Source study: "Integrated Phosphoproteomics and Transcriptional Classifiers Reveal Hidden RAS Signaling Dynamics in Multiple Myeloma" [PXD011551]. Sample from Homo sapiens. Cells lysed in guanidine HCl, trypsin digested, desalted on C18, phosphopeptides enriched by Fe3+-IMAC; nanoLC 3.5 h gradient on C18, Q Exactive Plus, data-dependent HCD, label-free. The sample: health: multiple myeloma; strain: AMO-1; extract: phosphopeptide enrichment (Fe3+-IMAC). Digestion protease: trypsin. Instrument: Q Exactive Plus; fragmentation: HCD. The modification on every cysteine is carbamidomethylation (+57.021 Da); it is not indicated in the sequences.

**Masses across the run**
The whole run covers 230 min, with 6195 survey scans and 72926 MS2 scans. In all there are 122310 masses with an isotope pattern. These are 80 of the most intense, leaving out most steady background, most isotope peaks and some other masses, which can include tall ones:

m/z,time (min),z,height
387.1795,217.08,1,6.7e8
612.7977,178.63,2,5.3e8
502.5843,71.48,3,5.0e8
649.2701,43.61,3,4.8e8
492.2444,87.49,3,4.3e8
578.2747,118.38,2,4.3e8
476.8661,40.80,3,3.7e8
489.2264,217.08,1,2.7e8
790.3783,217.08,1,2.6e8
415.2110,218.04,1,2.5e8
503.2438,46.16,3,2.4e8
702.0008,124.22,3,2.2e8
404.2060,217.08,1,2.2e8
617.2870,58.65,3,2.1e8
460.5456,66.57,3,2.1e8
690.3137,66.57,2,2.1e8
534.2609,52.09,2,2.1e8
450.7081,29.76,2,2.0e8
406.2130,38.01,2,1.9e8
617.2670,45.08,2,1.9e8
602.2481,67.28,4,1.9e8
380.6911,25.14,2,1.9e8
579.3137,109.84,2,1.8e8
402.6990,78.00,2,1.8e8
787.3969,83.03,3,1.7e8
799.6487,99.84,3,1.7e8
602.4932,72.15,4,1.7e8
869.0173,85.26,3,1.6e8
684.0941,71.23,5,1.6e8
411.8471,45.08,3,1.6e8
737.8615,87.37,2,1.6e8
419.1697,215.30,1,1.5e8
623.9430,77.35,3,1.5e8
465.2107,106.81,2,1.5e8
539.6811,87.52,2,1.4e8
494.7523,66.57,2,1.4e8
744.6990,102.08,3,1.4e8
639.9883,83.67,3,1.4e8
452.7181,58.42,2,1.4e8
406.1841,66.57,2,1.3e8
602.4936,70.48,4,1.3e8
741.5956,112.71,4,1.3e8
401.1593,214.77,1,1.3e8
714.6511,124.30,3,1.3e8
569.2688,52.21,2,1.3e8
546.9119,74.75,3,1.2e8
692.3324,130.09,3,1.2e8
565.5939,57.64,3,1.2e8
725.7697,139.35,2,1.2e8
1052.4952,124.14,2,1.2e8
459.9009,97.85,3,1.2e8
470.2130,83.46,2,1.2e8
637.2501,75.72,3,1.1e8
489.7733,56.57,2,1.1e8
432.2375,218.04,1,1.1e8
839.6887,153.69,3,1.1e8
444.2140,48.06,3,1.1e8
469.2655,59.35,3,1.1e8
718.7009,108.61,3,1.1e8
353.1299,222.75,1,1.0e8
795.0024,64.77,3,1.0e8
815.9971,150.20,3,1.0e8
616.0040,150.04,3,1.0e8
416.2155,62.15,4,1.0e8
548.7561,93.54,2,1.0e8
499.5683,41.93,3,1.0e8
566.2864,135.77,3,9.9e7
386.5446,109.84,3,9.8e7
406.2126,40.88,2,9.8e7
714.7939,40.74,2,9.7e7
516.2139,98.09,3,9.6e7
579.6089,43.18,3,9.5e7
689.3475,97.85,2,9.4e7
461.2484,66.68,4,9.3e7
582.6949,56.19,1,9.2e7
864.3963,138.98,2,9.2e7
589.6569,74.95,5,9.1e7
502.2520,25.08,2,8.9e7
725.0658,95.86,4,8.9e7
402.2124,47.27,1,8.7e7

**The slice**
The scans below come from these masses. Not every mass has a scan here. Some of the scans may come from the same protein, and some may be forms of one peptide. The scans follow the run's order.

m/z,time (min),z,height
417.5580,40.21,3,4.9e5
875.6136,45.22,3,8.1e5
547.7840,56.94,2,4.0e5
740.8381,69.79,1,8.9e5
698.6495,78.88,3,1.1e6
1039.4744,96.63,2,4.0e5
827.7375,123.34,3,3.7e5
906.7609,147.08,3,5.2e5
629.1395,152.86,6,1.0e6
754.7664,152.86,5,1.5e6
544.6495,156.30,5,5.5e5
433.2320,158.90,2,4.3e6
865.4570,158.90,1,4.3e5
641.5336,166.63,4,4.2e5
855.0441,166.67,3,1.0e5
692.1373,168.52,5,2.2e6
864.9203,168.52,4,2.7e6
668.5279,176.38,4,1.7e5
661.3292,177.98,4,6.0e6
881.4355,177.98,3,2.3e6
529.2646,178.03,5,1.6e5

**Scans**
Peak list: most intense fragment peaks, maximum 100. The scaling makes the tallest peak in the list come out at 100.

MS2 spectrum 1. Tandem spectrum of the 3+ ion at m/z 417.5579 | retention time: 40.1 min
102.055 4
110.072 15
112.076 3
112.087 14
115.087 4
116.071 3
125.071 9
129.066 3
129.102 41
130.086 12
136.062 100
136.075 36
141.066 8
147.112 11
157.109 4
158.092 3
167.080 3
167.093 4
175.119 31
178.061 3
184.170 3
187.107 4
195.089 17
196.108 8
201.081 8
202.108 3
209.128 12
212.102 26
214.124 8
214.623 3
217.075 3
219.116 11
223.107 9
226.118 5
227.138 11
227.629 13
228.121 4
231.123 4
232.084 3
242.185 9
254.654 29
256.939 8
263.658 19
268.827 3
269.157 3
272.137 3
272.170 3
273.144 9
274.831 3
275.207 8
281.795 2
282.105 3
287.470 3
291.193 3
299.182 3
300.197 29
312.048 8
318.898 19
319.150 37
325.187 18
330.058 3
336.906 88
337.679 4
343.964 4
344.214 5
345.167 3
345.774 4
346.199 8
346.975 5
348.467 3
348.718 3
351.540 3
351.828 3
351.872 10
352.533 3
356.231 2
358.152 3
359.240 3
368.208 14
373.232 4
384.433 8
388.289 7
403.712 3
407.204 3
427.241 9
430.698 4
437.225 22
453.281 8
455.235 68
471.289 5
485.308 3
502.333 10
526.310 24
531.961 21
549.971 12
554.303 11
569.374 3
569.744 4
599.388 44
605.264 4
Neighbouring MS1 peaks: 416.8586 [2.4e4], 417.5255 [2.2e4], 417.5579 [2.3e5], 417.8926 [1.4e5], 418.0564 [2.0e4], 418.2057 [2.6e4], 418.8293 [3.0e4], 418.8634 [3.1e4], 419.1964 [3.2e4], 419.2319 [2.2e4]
Peak annotations:
mz,ion
147.112,y1+
275.207,y2+
388.289,y3+
502.333,y4+
599.388,y5+
300.197,y5++
299.182,b3+
129.102,y1-H2O+
130.086,y1-NH3+
485.308,y4-NH3+
368.208,b4-H3PO4+
455.235,b5-H3PO4+
228.121,b5-H3PO4++
554.303,b6-H3PO4+
112.087,Imm-R-NH3
Putative peptide: RAAS[+79.9663]SVPNLKK 0.75 or RAASS[+79.9663]VPNLKK 0.25

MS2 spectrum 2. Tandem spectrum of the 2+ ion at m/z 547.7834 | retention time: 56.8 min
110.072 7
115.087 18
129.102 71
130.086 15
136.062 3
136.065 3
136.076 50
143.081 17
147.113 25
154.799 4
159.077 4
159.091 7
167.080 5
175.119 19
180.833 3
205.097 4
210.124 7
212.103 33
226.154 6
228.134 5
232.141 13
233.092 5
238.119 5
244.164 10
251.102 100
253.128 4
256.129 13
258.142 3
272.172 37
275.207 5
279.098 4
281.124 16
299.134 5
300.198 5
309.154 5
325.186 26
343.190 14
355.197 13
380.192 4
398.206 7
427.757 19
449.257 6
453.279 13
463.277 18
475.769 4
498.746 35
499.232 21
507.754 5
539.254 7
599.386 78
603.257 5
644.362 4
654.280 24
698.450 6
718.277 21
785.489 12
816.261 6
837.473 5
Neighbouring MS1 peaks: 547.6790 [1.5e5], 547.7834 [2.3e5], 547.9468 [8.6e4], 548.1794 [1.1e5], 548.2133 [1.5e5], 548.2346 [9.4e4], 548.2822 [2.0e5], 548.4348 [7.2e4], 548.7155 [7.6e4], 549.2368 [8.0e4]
Peak annotations:
mz,ion
147.113,y1+
275.207,y2+
599.386,y5+
300.198,y5++
698.450,y6+
785.489,y7+
143.081,b2+
129.102,y1-H2O+
130.086,y1-NH3+
427.757,y8-H3PO4++
463.277,y9-H3PO4++
212.103,b3-H3PO4+
299.134,b4-H3PO4+
398.206,b5-H3PO4+
115.087,a2+
325.186,int. PNL
453.279,int. PNLK
Putative peptide: AAS[+79.9663]SVPNLKK 0.98

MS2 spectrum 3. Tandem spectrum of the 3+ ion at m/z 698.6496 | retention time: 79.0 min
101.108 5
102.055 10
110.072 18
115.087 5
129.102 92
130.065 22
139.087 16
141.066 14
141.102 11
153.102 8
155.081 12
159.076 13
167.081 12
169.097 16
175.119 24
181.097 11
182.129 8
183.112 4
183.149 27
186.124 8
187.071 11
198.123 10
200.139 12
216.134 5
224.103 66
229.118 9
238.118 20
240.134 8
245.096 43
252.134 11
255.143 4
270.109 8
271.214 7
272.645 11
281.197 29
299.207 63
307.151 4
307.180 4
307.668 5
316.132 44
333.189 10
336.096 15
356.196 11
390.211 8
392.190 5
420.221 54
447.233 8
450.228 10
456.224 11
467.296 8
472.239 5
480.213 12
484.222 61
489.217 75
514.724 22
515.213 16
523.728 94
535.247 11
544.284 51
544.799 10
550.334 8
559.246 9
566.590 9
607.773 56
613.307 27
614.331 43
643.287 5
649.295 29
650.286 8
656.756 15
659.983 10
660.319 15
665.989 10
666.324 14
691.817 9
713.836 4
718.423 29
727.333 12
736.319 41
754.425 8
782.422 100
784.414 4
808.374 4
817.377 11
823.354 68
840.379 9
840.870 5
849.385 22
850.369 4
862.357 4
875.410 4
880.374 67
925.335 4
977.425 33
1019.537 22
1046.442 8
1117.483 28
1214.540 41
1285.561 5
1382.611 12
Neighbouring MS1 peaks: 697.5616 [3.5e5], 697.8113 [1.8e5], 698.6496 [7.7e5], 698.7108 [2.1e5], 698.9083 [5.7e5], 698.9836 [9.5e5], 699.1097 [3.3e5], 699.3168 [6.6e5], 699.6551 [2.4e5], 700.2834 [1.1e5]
Peak annotations:
mz,ion
175.119,y1+
333.189,y3+
420.221,y4+
535.247,y5+
649.295,y6+
736.319,y7+
823.354,y8+
880.374,y9+
977.425,y10+
489.217,y10++
656.756,y13++
200.139,b2+
299.207,b3+
614.331,b6+
307.668,b6++
356.196,b7++
782.422,b8+
862.357,y9-H2O+
480.213,y10-H2O++
1046.442,y11-H3PO4+
523.728,y11-H3PO4++
1117.483,y12-H3PO4+
559.246,y12-H3PO4++
607.773,y13-H3PO4++
1285.561,y14-H3PO4+
643.287,y14-H3PO4++
691.817,y15-H3PO4++
727.333,y16-H3PO4++
849.385,y18-H3PO4++
182.129,b2-H2O+
183.112,b2-NH3+
281.197,b3-H2O+
141.102,b3-H2O++
550.334,b6-CH4SO+
718.423,b8-CH4SO+
1019.537,b11-H3PO4+
101.108,a1+
271.214,a3+
754.425,a8+
665.989,precursor-H3PO4+++
141.066,int. SA-H2O
155.081,int. PG
159.076,int. SA
169.097,int. AP
240.134,int. APA
245.096,int. PM[+15.9949]
316.132,int. PM[+15.9949]A
336.096,int. PAS[+79.9663]
484.222,int. PM[+15.9949]APA
666.324,precursor-H3PO4+++ iso1
Putative peptide: KAVPM[+15.9949]APAPAS[+79.9663]PGSSNDSSAR 0.99

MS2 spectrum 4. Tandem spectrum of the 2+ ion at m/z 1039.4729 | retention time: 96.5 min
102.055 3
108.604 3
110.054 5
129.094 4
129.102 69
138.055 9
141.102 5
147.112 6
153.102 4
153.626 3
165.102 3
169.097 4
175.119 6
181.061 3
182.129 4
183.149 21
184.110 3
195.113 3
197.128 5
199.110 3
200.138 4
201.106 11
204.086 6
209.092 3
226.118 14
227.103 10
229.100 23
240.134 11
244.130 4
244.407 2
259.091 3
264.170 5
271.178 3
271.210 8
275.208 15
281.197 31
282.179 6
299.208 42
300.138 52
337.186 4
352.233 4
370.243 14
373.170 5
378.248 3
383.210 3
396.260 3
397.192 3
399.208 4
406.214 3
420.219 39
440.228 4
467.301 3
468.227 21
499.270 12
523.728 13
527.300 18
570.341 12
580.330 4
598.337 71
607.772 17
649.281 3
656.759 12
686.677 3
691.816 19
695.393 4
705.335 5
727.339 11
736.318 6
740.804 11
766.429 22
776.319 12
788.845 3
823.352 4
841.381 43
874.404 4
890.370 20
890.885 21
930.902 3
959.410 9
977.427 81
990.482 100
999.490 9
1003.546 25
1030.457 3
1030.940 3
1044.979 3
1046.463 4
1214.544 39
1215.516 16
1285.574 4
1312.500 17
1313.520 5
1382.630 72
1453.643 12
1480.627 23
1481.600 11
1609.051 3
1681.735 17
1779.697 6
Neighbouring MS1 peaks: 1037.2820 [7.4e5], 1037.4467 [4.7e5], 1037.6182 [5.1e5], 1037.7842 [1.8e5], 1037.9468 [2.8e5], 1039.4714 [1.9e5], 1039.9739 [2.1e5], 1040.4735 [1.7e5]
Against scan 3, this peptide measures about 16.00 Da lighter. Recurring here: that scan's b3+, y1+, y4+, y6+, y7+, y8+, y10+ and y13++. Shifted by that mass: that scan's b6+ to 598.337, b8+ to 766.429.
Peak annotations:
mz,ion
175.119,y1+
420.219,y4+
649.281,y6+
736.318,y7+
823.352,y8+
977.427,y10+
1312.500,y13+
656.759,y13++
740.804,y15++
776.319,y16++
890.370,y18++
200.138,b2+
299.208,b3+
396.260,b4+
527.300,b5+
598.337,b6+
695.393,b7+
766.429,b8+
959.410,y10-H2O+
523.728,y11-H3PO4++
1214.544,y13-H3PO4+
607.772,y13-H3PO4++
1285.574,y14-H3PO4+
1382.630,y15-H3PO4+
691.816,y15-H3PO4++
727.339,y16-H3PO4++
841.381,y18-H3PO4++
930.902,y19-H2O++
182.129,b2-H2O+
281.197,b3-H2O+
282.179,b3-NH3+
378.248,b4-H2O+
580.330,b6-H2O+
1003.546,b11-H3PO4+
271.210,a3+
570.341,a6+
990.482,precursor-H3PO4++
1030.457,precursor-H2O++
141.102,int. AP-CO
169.097,int. AP
197.128,int. VP
201.106,int. PM-CO
229.100,int. PM
240.134,int. APA
300.138,int. PMA
337.186,int. APAP
397.192,int. PMAP
399.208,int. AVPM
468.227,int. PMAPA
Putative peptide: KAVPMAPAPAS[+79.9663]PGSSNDSSAR 0.99

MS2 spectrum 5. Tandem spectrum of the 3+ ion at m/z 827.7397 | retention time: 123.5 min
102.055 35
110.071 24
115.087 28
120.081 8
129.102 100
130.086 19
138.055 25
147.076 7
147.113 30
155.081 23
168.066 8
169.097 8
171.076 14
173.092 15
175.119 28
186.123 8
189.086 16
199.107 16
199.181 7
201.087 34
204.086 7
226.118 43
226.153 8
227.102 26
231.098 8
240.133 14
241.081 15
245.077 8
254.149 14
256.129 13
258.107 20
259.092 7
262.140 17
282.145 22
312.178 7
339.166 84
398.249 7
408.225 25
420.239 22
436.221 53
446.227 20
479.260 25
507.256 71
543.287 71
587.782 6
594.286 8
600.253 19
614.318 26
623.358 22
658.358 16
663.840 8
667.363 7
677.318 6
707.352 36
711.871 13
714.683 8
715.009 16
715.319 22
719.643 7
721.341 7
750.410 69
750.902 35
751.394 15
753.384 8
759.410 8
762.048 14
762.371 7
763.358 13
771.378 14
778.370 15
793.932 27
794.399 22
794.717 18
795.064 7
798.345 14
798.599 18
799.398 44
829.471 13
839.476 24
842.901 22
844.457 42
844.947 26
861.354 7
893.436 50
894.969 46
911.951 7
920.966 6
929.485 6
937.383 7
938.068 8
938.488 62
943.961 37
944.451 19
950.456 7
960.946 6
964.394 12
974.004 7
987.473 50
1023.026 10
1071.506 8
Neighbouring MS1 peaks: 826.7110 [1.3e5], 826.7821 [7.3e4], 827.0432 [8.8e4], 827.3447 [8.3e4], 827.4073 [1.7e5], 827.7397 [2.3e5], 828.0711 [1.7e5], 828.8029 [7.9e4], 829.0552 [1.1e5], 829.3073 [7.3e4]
Peak annotations: none made
Putative peptide: no reliable match

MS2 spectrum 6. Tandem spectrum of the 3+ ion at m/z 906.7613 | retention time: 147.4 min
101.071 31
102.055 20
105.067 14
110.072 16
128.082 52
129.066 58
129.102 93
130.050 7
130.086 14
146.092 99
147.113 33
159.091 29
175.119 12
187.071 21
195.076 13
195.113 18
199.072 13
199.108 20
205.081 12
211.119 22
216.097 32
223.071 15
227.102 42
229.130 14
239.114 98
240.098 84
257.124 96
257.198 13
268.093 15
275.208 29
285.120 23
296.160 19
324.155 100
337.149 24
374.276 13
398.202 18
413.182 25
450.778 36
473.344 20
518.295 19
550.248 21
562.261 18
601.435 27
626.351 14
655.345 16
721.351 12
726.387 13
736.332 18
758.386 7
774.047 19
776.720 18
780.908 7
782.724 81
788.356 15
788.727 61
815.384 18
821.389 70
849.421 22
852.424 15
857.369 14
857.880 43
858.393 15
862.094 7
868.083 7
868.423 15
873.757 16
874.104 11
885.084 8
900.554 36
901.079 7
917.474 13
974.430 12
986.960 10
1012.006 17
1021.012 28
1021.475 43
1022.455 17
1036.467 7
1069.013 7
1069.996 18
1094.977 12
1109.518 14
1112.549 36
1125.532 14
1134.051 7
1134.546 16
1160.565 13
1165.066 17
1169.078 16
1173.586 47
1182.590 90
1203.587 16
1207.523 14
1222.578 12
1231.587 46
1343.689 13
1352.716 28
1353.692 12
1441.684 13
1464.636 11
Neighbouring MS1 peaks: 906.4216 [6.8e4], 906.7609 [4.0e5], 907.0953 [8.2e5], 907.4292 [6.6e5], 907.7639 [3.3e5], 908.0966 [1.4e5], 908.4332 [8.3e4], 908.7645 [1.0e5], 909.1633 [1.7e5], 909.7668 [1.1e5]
Peak annotations:
mz,ion
147.113,y1+
275.208,y2+
374.276,y3+
473.344,y4+
601.435,y5+
900.554,y8+
450.778,y8++
1441.684,y13+
721.351,y13++
1021.475,y18++
1069.996,y19++
1231.587,y22++
821.389,y22+++
257.124,b2+
129.102,y1-H2O+
130.086,y1-NH3+
257.198,y2-H2O+
758.386,y15-H3PO4++
1021.012,y19-H3PO4++
1125.532,y20-H2O++
1134.051,y21-H3PO4++
1182.590,y22-H3PO4++
1222.578,y22-H2O++
239.114,b2-H2O+
240.098,b2-NH3+
337.149,b3-NH3+
562.261,b5-H2O+
788.356,b7-H2O+
974.430,b8-H2O+
101.071,a1+
229.130,a2+
874.104,precursor-H3PO4+++
901.079,precursor-NH3+++
324.155,int. PPE
413.182,int. PEW
550.248,int. PPEPE
626.351,int. PSDKVV
736.332,int. PPEPEW
102.055,Imm-E
159.091,Imm-W
1134.546,y21-H3PO4++ iso1
Putative peptide: QQPPEPEWIGDGESTS[+79.9663]PSDKVVKK 0.60 or QQPPEPEWIGDGES[+79.9663]TSPSDKVVKK 0.30 or QQPPEPEWIGDGEST[+79.9663]SPSDKVVKK 0.10

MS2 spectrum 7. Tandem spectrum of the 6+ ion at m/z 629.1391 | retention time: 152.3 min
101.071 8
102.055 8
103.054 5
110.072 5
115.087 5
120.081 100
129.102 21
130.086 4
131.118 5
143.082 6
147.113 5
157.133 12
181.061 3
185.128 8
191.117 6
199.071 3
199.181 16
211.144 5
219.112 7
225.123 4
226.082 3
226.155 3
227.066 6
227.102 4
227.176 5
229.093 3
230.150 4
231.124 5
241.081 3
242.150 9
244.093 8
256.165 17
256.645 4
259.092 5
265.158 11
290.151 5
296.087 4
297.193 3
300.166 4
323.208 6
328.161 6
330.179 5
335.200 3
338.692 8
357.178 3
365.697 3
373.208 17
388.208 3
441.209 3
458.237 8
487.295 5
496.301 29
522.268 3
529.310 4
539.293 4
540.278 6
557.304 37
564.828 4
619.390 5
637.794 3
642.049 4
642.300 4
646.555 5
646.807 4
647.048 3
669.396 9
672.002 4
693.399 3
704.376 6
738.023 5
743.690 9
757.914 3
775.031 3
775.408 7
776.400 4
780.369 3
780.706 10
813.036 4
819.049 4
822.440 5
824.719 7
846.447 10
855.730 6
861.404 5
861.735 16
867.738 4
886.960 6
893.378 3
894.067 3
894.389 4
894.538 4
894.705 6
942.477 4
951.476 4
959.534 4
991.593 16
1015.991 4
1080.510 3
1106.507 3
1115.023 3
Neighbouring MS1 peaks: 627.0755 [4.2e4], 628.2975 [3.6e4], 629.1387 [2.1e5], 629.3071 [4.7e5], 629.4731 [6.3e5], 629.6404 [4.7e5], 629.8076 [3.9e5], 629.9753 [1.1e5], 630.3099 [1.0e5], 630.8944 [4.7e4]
Peak annotations:
mz,ion
147.113,y1+
373.208,y3+
669.396,y6+
335.200,y6++
894.538,y8+
991.593,y9+
496.301,y9++
564.828,y10++
693.399,y12++
757.914,y13++
822.440,y14++
886.960,y15++
951.476,y16++
230.150,b2+
458.237,b5+
557.304,b6+
704.376,b7+
775.408,b8+
388.208,b8++
846.447,b9+
959.534,b10+
129.102,y1-H2O+
130.086,y1-NH3+
242.150,y4-H2O++
487.295,y9-H2O++
942.477,y16-H2O++
441.209,b5-NH3+
539.293,b6-H2O+
540.278,b6-NH3+
861.404,b16-H2O++
529.310,a6+
115.087,int. AA-CO
143.082,int. AA
157.133,int. AL-CO
185.128,int. AL
191.117,int. FA-CO
199.181,int. LI-CO
219.112,int. FA
226.155,int. PK
227.102,int. PE
227.176,int. LI
229.093,int. GGN
241.081,int. EE-H2O
244.093,int. QD
256.165,int. AAL
259.092,int. EE
290.151,int. FAA
297.193,int. KPA
323.208,int. PPK
328.161,int. GGNV
357.178,int. IQD
619.390,int. PPKPAK
101.071,Imm-Q
102.055,Imm-E
110.072,Imm-H
120.081,Imm-F
Putative peptide: TKGGNVFAALIQDQS[+79.9663]EEEEEEEKHPPKPAKPEK 0.99

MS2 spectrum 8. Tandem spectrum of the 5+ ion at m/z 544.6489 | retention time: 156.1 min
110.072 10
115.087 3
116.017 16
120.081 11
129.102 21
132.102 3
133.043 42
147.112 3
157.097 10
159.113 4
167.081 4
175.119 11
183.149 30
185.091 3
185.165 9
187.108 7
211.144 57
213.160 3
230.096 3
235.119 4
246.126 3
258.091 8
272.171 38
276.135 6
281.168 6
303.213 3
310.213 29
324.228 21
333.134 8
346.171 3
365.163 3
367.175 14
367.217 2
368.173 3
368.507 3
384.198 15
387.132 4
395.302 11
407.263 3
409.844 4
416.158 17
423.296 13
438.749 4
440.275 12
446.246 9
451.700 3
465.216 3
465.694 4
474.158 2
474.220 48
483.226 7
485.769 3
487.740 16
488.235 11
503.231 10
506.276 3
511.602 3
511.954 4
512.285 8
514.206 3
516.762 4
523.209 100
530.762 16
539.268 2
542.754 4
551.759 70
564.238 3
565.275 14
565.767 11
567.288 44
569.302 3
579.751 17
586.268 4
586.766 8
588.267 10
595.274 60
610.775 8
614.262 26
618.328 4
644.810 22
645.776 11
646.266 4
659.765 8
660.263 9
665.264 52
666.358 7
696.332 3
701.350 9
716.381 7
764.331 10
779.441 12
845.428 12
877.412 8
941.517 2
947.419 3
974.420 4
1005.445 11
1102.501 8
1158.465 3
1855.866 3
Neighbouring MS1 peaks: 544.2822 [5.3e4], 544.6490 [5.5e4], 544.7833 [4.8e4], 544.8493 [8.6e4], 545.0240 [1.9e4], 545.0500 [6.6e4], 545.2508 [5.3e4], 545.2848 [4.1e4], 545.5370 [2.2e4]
Peak annotations:
mz,ion
147.112,y1+
303.213,y2+
440.275,y3+
716.381,y5+
845.428,y6+
1005.445,y7+
503.231,y7++
1102.501,y8+
551.759,y8++
368.173,y8+++
595.274,y9++
644.810,y10++
701.350,y11++
416.158,b7++
465.694,b8++
523.209,b9++
579.751,b10++
659.765,b11++
129.102,y1-H2O+
542.754,y8-H2O++
586.268,y9-H2O++
586.766,y9-NH3++
384.198,b4-H3PO4+
367.175,b7-H3PO4++
947.419,b9-H3PO4+
474.220,b9-H3PO4++
514.206,b9-H2O++
530.762,b10-H3PO4++
610.775,b11-H3PO4++
157.097,int. SP-CO
159.113,int. VS-CO
167.081,int. SP-H2O
185.091,int. SP
185.165,int. LV-CO
187.108,int. VS
213.160,int. LV
230.096,int. PC-CO
235.119,int. PH
258.091,int. PC
387.132,int. PCE
564.238,int. PHDVD
110.072,Imm-H
120.081,Imm-F
133.043,Imm-C(cam)
368.507,y8+++ iso1
660.263,b11++ iso1
Putative peptide: RSAS[+79.9663]PHDVDLCLVSPCEFEHRK 0.75 or RS[+79.9663]ASPHDVDLCLVSPCEFEHRK 0.20

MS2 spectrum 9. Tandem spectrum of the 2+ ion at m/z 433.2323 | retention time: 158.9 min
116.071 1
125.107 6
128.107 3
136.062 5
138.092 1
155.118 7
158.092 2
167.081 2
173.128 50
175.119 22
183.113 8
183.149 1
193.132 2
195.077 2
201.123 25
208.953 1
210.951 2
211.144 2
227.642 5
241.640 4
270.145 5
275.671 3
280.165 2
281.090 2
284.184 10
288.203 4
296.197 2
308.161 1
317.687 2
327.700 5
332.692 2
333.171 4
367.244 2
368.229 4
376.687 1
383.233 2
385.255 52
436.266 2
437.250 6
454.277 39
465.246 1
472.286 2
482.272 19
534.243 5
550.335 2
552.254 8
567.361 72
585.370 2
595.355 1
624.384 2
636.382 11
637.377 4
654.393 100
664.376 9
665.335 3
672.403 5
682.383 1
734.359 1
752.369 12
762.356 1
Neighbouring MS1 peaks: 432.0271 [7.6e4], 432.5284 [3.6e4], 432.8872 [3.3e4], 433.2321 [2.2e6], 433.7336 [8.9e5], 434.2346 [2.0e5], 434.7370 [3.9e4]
Peak annotations:
mz,ion
175.119,y1+
288.203,y2+
385.255,y3+
552.254,y4+
665.335,y5+
333.171,y5++
752.369,y6+
376.687,y6++
201.123,b2+
158.092,y1-NH3+
367.244,y3-H2O+
368.229,y3-NH3+
454.277,y4-H3PO4+
534.243,y4-H2O+
227.642,y4-H3PO4++
567.361,y5-H3PO4+
284.184,y5-H3PO4++
654.393,y6-H3PO4+
734.359,y6-H2O+
327.700,y6-H3PO4++
183.113,b2-H2O+
296.197,b3-H2O+
173.128,a2+
183.149,int. PL-CO
211.144,int. PL
281.090,int. LS[+79.9663]
Putative peptide: LSLS[+79.9663]PLR 0.99

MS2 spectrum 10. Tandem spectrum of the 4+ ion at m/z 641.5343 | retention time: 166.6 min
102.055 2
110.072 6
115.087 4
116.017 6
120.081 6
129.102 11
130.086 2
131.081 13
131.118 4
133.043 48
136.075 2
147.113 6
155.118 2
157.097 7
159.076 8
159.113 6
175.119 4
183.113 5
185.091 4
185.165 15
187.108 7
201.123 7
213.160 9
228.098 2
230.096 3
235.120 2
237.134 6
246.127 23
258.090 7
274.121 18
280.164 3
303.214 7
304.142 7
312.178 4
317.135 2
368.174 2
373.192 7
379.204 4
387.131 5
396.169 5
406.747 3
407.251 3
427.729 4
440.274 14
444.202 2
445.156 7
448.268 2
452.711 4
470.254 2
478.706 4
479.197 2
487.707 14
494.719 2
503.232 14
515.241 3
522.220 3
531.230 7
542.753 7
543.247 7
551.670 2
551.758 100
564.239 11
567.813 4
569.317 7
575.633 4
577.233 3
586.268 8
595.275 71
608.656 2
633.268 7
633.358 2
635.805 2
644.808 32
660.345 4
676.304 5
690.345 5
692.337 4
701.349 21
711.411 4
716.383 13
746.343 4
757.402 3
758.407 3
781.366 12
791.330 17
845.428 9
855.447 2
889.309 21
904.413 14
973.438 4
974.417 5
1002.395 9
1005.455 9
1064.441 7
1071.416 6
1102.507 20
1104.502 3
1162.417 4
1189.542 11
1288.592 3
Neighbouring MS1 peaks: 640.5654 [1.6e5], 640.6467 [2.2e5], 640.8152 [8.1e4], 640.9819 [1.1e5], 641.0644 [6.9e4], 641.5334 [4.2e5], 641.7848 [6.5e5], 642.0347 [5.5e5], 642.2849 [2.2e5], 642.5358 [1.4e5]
Peak annotations:
mz,ion
147.113,y1+
303.214,y2+
440.274,y3+
569.317,y4+
716.383,y5+
845.428,y6+
1005.455,y7+
503.232,y7++
1102.507,y8+
551.758,y8++
368.174,y8+++
1189.542,y9+
595.275,y9++
644.808,y10++
701.349,y11++
781.366,y12++
159.076,b2+
889.309,b8+
445.156,b8++
1002.395,b9+
1162.417,b10+
129.102,y1-H2O+
130.086,y1-NH3+
494.719,y7-NH3++
542.753,y8-H2O++
543.247,y8-NH3++
586.268,y9-H2O++
635.805,y10-H2O++
228.098,b3-H3PO4+
577.233,b6-H3PO4+
676.304,b7-H3PO4+
791.330,b8-H3PO4+
396.169,b8-H3PO4++
904.413,b9-H3PO4+
452.711,b9-H3PO4++
1064.441,b10-H3PO4+
131.081,a2+
157.097,int. SP-CO
159.113,int. VS-CO
185.091,int. SP
185.165,int. LV-CO
187.108,int. VS
213.160,int. LV
230.096,int. PC-CO
235.120,int. PH
246.127,int. LC-CO
258.090,int. PC
274.121,int. LC
373.192,int. CLV
387.131,int. PCE
564.239,int. PHDVD
102.055,Imm-E
110.072,Imm-H
120.081,Imm-F
133.043,Imm-C(cam)
Putative peptide: SAS[+79.9663]PHDVDLCLVSPCEFEHRK 0.95

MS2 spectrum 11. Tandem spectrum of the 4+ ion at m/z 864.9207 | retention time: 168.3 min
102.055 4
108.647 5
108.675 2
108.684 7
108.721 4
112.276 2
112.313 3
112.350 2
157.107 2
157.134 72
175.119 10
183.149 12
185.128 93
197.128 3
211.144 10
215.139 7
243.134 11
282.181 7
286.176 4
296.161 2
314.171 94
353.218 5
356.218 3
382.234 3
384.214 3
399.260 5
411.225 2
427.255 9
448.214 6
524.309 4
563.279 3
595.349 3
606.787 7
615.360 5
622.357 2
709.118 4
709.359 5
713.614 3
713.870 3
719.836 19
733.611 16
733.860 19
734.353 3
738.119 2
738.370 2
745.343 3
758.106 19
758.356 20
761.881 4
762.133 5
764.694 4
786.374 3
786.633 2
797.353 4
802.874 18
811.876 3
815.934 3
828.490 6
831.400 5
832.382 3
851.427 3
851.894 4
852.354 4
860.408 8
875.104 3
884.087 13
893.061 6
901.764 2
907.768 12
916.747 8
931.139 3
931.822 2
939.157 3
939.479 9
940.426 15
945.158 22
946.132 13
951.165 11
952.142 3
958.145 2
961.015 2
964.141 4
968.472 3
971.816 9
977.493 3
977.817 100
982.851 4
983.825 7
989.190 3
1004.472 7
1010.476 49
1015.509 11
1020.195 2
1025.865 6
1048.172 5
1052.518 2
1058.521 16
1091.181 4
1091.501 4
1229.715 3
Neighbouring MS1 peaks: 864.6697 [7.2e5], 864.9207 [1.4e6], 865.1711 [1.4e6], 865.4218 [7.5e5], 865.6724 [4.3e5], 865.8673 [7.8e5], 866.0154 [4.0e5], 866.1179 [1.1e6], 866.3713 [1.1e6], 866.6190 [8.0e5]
Peak annotations:
mz,ion
175.119,y1+
448.214,y4+
745.343,y7+
832.382,y8+
563.279,y10++
606.787,y11++
719.836,y13++
797.353,y20+++
893.061,y23+++
916.747,y24+++
940.426,y25+++
1010.476,y27+++
1048.172,y28+++
786.374,y28++++
1091.181,y29+++
185.128,b2+
314.171,b3+
427.255,b4+
524.309,b5+
157.107,y1-H2O+
802.874,y15-H3PO4++
296.161,b3-H2O+
828.490,b16-H3PO4++
157.134,a2+
286.176,a3+
399.260,a4+
860.408,precursor-NH3++++
183.149,int. LP-CO
211.144,int. LP
215.139,int. LE-CO
243.134,int. LE
282.181,int. PLA
353.218,int. PLAA
356.218,int. LEL
102.055,Imm-E
Putative peptide: ALELPLAASSIPRPRT[+79.9663]PS[+79.9663]PESHRSPAEGSER at M+1 0.45 or ALELPLAAS[+79.9663]SIPRPRTPS[+79.9663]PESHRSPAEGSER at M+1 0.25 or ALELPLAASS[+79.9663]IPRPRTPS[+79.9663]PESHRSPAEGSER at M+1 0.20

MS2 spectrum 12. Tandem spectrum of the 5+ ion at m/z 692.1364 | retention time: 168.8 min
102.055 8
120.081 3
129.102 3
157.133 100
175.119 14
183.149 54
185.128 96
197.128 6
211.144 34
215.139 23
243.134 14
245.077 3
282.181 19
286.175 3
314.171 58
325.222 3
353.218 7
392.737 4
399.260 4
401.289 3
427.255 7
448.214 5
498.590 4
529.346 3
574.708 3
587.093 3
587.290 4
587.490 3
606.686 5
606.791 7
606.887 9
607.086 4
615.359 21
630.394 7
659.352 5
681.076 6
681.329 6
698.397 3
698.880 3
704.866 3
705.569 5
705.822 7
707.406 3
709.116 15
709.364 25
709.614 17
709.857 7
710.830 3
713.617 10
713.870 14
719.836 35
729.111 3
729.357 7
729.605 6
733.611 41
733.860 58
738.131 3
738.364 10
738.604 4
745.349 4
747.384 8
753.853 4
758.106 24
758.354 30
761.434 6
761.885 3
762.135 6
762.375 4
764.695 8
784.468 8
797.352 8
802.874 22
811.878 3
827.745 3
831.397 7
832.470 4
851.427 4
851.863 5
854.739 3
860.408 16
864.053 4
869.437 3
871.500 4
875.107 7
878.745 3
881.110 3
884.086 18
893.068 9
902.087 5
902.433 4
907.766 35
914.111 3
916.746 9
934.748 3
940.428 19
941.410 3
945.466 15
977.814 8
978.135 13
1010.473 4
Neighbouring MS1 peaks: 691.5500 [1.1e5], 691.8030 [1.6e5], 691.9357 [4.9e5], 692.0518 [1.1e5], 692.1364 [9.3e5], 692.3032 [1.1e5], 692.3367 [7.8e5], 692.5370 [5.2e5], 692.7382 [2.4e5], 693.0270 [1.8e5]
Peak annotations:
mz,ion
175.119,y1+
448.214,y4+
745.349,y7+
606.791,y11++
719.836,y13++
851.863,y15++
797.352,y20+++
864.053,y22+++
893.068,y23+++
916.746,y24+++
940.428,y25+++
1010.473,y27+++
185.128,b2+
314.171,b3+
427.255,b4+
710.830,y13-H2O++
802.874,y15-H3PO4++
157.133,a2+
286.175,a3+
399.260,a4+
282.181,int. PLA
353.218,int. PLAA
102.055,Imm-E
Putative peptide: ALELPLAASSIPRPRT[+79.9663]PS[+79.9663]PESHRSPAEGSER at M+1 0.35 or ALELPLAAS[+79.9663]SIPRPRTPS[+79.9663]PESHRSPAEGSER at M+1 0.35 or ALELPLAASS[+79.9663]IPRPRTPS[+79.9663]PESHRSPAEGSER at M+1 0.20

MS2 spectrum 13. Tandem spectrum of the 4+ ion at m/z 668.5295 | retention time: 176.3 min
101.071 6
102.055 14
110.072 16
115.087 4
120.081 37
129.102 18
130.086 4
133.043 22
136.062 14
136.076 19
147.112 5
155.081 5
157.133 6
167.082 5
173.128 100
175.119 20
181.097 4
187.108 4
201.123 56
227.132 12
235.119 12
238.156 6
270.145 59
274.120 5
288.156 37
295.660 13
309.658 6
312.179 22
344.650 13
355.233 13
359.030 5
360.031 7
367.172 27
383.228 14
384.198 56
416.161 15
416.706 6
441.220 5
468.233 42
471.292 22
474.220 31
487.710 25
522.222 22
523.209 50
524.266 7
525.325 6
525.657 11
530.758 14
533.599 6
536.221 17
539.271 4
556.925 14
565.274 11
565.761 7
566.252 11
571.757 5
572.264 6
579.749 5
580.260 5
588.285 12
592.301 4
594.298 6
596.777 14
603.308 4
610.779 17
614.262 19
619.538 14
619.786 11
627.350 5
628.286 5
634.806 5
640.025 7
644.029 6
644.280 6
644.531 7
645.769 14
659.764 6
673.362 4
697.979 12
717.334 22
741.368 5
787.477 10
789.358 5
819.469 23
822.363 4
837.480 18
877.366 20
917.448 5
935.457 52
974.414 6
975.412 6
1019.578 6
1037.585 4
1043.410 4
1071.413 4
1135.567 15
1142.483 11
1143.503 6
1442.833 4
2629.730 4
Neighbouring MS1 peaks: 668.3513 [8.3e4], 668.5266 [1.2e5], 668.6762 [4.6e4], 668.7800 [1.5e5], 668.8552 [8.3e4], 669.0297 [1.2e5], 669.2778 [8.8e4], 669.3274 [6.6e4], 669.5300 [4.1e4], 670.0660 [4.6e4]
Peak annotations:
mz,ion
175.119,y1+
312.179,y2+
441.220,y3+
588.285,y4+
717.334,y5+
877.366,y6+
974.414,y7+
487.710,y7++
614.262,y14+++
416.161,b7++
523.209,b9++
579.749,b10++
659.764,b11++
522.222,y8-H3PO4++
571.757,y9-H3PO4++
822.363,y13-H3PO4++
384.198,b4-H3PO4+
309.658,b6-H3PO4++
367.172,b7-H3PO4++
416.706,b8-H3PO4++
474.220,b9-H3PO4++
530.758,b10-H3PO4++
610.779,b11-H3PO4++
644.029,precursor-H3PO4++++
102.055,Imm-E
110.072,Imm-H
120.081,Imm-F
133.043,Imm-C(cam)
572.264,y9-H3PO4++ iso1
644.280,precursor-H3PO4++++ iso1
644.531,precursor-H3PO4++++ iso2
975.412,y7+ iso1
Putative peptide: RSAS[+79.9663]PHDVDLCLVS[+79.9663]PCEFEHR 0.80 or RS[+79.9663]ASPHDVDLCLVS[+79.9663]PCEFEHR 0.15

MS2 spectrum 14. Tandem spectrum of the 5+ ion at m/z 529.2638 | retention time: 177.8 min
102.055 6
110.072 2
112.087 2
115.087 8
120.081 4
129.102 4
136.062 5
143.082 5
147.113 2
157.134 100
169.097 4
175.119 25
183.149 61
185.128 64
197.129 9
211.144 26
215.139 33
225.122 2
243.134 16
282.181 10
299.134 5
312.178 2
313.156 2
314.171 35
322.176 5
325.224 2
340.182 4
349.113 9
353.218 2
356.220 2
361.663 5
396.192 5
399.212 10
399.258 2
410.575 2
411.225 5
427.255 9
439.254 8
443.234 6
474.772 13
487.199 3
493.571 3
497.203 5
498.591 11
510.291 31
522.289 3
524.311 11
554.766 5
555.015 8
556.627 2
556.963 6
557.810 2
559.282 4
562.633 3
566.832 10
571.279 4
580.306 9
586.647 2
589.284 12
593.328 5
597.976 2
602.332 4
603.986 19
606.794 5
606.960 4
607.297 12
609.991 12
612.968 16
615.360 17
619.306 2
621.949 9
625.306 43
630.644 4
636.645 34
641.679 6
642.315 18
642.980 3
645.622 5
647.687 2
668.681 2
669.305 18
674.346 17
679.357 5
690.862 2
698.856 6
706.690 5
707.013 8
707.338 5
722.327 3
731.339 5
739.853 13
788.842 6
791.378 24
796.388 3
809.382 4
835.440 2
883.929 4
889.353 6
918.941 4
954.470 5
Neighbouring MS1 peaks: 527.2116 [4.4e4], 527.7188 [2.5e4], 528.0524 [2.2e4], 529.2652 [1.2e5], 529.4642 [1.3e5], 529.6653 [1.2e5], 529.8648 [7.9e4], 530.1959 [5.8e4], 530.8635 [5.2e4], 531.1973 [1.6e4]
Peak annotations:
mz,ion
175.119,y1+
312.178,y2+
399.212,y3+
625.306,y5+
313.156,y5++
889.353,y7+
788.842,y12++
621.949,y15+++
645.622,y16+++
669.305,y17+++
185.128,b2+
314.171,b3+
427.255,b4+
524.311,b5+
607.297,y5-H2O+
791.378,y7-H3PO4+
396.192,y7-H3PO4++
739.853,y12-H3PO4++
918.941,y16-H3PO4++
954.470,y17-H3PO4++
157.134,a2+
399.258,a4+
115.087,int. AA-CO
143.082,int. AA
183.149,int. LP-CO
211.144,int. LP
215.139,int. LE-CO
225.122,int. LE-H2O
243.134,int. LE
282.181,int. PLA
353.218,int. PLAA
356.220,int. LEL
102.055,Imm-E
110.072,Imm-H
112.087,Imm-R-NH3
Putative peptide: ALELPLAASSIPRPRT[+79.9663]PS[+79.9663]PESHR 0.98

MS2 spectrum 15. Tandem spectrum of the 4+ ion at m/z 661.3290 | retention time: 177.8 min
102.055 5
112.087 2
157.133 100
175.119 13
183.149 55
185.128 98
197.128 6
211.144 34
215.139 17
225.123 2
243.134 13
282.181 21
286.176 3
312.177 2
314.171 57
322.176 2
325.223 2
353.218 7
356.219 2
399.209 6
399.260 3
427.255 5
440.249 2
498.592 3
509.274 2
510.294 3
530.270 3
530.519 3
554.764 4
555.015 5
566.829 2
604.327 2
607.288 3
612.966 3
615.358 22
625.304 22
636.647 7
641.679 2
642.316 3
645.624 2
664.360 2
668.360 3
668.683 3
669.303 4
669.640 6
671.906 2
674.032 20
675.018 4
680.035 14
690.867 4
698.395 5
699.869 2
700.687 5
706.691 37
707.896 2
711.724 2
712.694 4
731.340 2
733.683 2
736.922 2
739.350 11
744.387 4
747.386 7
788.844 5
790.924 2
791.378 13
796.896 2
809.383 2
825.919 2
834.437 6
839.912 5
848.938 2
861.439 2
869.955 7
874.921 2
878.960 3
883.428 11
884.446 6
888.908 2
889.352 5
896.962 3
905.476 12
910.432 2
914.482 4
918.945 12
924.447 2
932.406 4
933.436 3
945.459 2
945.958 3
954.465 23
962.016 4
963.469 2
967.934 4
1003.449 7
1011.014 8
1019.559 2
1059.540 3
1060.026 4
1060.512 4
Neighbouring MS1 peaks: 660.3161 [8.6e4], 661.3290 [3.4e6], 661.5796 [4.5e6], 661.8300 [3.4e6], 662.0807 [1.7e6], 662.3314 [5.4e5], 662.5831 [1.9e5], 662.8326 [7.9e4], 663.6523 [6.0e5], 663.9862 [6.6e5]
Same neutral mass as scan 14, at another charge and at about the same time. Shared peaks include that scan's y1+, y2+, y3+, y5+, y7+, y12++, y16+++ and y17+++.
Peak annotations:
mz,ion
175.119,y1+
312.177,y2+
399.209,y3+
625.304,y5+
889.352,y7+
788.844,y12++
888.908,y14++
967.934,y16++
645.624,y16+++
1003.449,y17++
669.303,y17+++
739.350,y19+++
185.128,b2+
314.171,b3+
427.255,b4+
607.288,y5-H2O+
791.378,y7-H3PO4+
839.912,y14-H3PO4++
883.428,y15-H3PO4++
918.945,y16-H3PO4++
954.465,y17-H3PO4++
1011.014,y18-H3PO4++
1059.540,y19-H3PO4++
157.133,a2+
286.176,a3+
399.260,a4+
183.149,int. LP-CO
211.144,int. LP
215.139,int. LE-CO
225.123,int. LE-H2O
243.134,int. LE
282.181,int. PLA
353.218,int. PLAA
356.219,int. LEL
440.249,int. PLAAS
102.055,Imm-E
112.087,Imm-R-NH3
669.640,y17+++ iso1
Putative peptide: ALELPLAASSIPRPRT[+79.9663]PS[+79.9663]PESHR 0.80 or ALELPLAASS[+79.9663]IPRPRTPS[+79.9663]PESHR 0.15

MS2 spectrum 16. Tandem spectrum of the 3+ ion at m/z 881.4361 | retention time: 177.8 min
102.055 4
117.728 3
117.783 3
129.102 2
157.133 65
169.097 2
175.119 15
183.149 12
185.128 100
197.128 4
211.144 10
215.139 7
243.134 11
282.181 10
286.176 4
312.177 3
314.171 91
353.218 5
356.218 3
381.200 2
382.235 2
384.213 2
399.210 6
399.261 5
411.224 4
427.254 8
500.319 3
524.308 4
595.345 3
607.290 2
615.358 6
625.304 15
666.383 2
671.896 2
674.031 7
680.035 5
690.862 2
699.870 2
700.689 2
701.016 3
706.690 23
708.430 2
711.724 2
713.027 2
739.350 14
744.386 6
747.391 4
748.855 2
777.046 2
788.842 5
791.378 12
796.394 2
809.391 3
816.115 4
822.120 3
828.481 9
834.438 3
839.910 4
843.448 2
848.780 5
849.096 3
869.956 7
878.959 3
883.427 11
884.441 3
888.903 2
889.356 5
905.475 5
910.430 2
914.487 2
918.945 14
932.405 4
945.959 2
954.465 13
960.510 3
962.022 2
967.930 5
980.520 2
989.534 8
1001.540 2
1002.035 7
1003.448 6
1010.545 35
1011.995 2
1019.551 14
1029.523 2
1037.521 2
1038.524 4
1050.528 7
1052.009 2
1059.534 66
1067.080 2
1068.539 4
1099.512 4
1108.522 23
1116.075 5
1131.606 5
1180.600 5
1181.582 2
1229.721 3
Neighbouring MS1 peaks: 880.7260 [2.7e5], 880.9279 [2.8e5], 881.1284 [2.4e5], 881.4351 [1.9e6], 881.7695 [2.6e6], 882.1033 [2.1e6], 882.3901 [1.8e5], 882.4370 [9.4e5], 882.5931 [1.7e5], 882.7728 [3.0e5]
Same neutral mass as scan 14, at another charge and at about the same time. The peaks in common include scan 14's b4+, b5+, y1+, y2+, y3+, y5+, y7+ and y12++.
Peak annotations:
mz,ion
175.119,y1+
312.177,y2+
399.210,y3+
625.304,y5+
889.356,y7+
788.842,y12++
888.903,y14++
967.930,y16++
1003.448,y17++
1108.522,y19++
777.046,y20+++
185.128,b2+
314.171,b3+
427.254,b4+
524.308,b5+
708.430,b7+
381.200,y3-H2O+
607.290,y5-H2O+
791.378,y7-H3PO4+
796.394,y13-H3PO4++
839.910,y14-H3PO4++
883.427,y15-H3PO4++
918.945,y16-H3PO4++
954.465,y17-H3PO4++
1059.534,y19-H3PO4++
1099.512,y19-H2O++
1116.075,y20-H3PO4++
1180.600,y21-H3PO4++
828.481,b16-H3PO4++
960.510,b18-H3PO4++
157.133,a2+
286.176,a3+
399.261,a4+
848.780,precursor-H3PO4+++
183.149,int. LP-CO
211.144,int. LP
215.139,int. LE-CO
243.134,int. LE
282.181,int. PLA
353.218,int. PLAA
356.218,int. LEL
102.055,Imm-E
Putative peptide: ALELPLAASSIPRPRT[+79.9663]PS[+79.9663]PESHR 0.95

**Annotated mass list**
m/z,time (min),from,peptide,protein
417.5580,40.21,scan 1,RAAS[+79.9663]SVPNLKK (site uncertain),MAP1S
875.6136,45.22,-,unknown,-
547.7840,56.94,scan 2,AAS[+79.9663]SVPNLKK,MAP1S
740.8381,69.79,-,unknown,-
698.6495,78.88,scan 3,KAVPM[+15.9949]APAPAS[+79.9663]PGSSNDSSAR,MAP1S
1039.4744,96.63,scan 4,KAVPMAPAPAS[+79.9663]PGSSNDSSAR,MAP1S
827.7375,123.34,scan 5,unknown,-
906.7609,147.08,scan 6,QQPPEPEWIGDGESTS[+79.9663]PSDKVVKK (site uncertain),ABCF1
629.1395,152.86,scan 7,TKGGNVFAALIQDQS[+79.9663]EEEEEEEKHPPKPAKPEK,ABCF1
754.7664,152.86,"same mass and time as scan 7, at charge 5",TKGGNVFAALIQDQS[+79.9663]EEEEEEEKHPPKPAKPEK,ABCF1
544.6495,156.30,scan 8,RSAS[+79.9663]PHDVDLCLVSPCEFEHRK (site uncertain),MAP1S
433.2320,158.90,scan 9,LSLS[+79.9663]PLR,MAP1S
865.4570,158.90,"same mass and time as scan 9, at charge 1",LSLS[+79.9663]PLR,MAP1S
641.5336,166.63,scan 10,SAS[+79.9663]PHDVDLCLVSPCEFEHRK,MAP1S
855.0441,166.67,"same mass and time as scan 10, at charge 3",SAS[+79.9663]PHDVDLCLVSPCEFEHRK,MAP1S
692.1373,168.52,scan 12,ALELPLAASSIPRPRT[+79.9663]PS[+79.9663]PESHRSPAEGSER at M+1 (site uncertain),MAP1S
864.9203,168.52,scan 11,ALELPLAASSIPRPRT[+79.9663]PS[+79.9663]PESHRSPAEGSER at M+1 (site uncertain),MAP1S
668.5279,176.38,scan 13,RSAS[+79.9663]PHDVDLCLVS[+79.9663]PCEFEHR (site uncertain),MAP1S
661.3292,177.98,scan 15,ALELPLAASSIPRPRT[+79.9663]PS[+79.9663]PESHR (site uncertain),MAP1S
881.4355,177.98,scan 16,ALELPLAASSIPRPRT[+79.9663]PS[+79.9663]PESHR,MAP1S
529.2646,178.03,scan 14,ALELPLAASSIPRPRT[+79.9663]PS[+79.9663]PESHR,MAP1S

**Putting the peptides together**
- Scans 1, 2, 3, 4, 8, 9, 10, 11, 12, 13, 14, 15 and 16: 9 peptides of Microtubule-associated protein 1S (MAP1S, Q66K74). These scans cover residues 543-553, 623-660 and 728-769 of its 1059 residues.
- Scans 6 and 7: 2 peptides of ATP-binding cassette sub-family F member 1 (ABCF1, Q8NE71). These scans cover residues 7-30 and 126-158 of its 845 residues.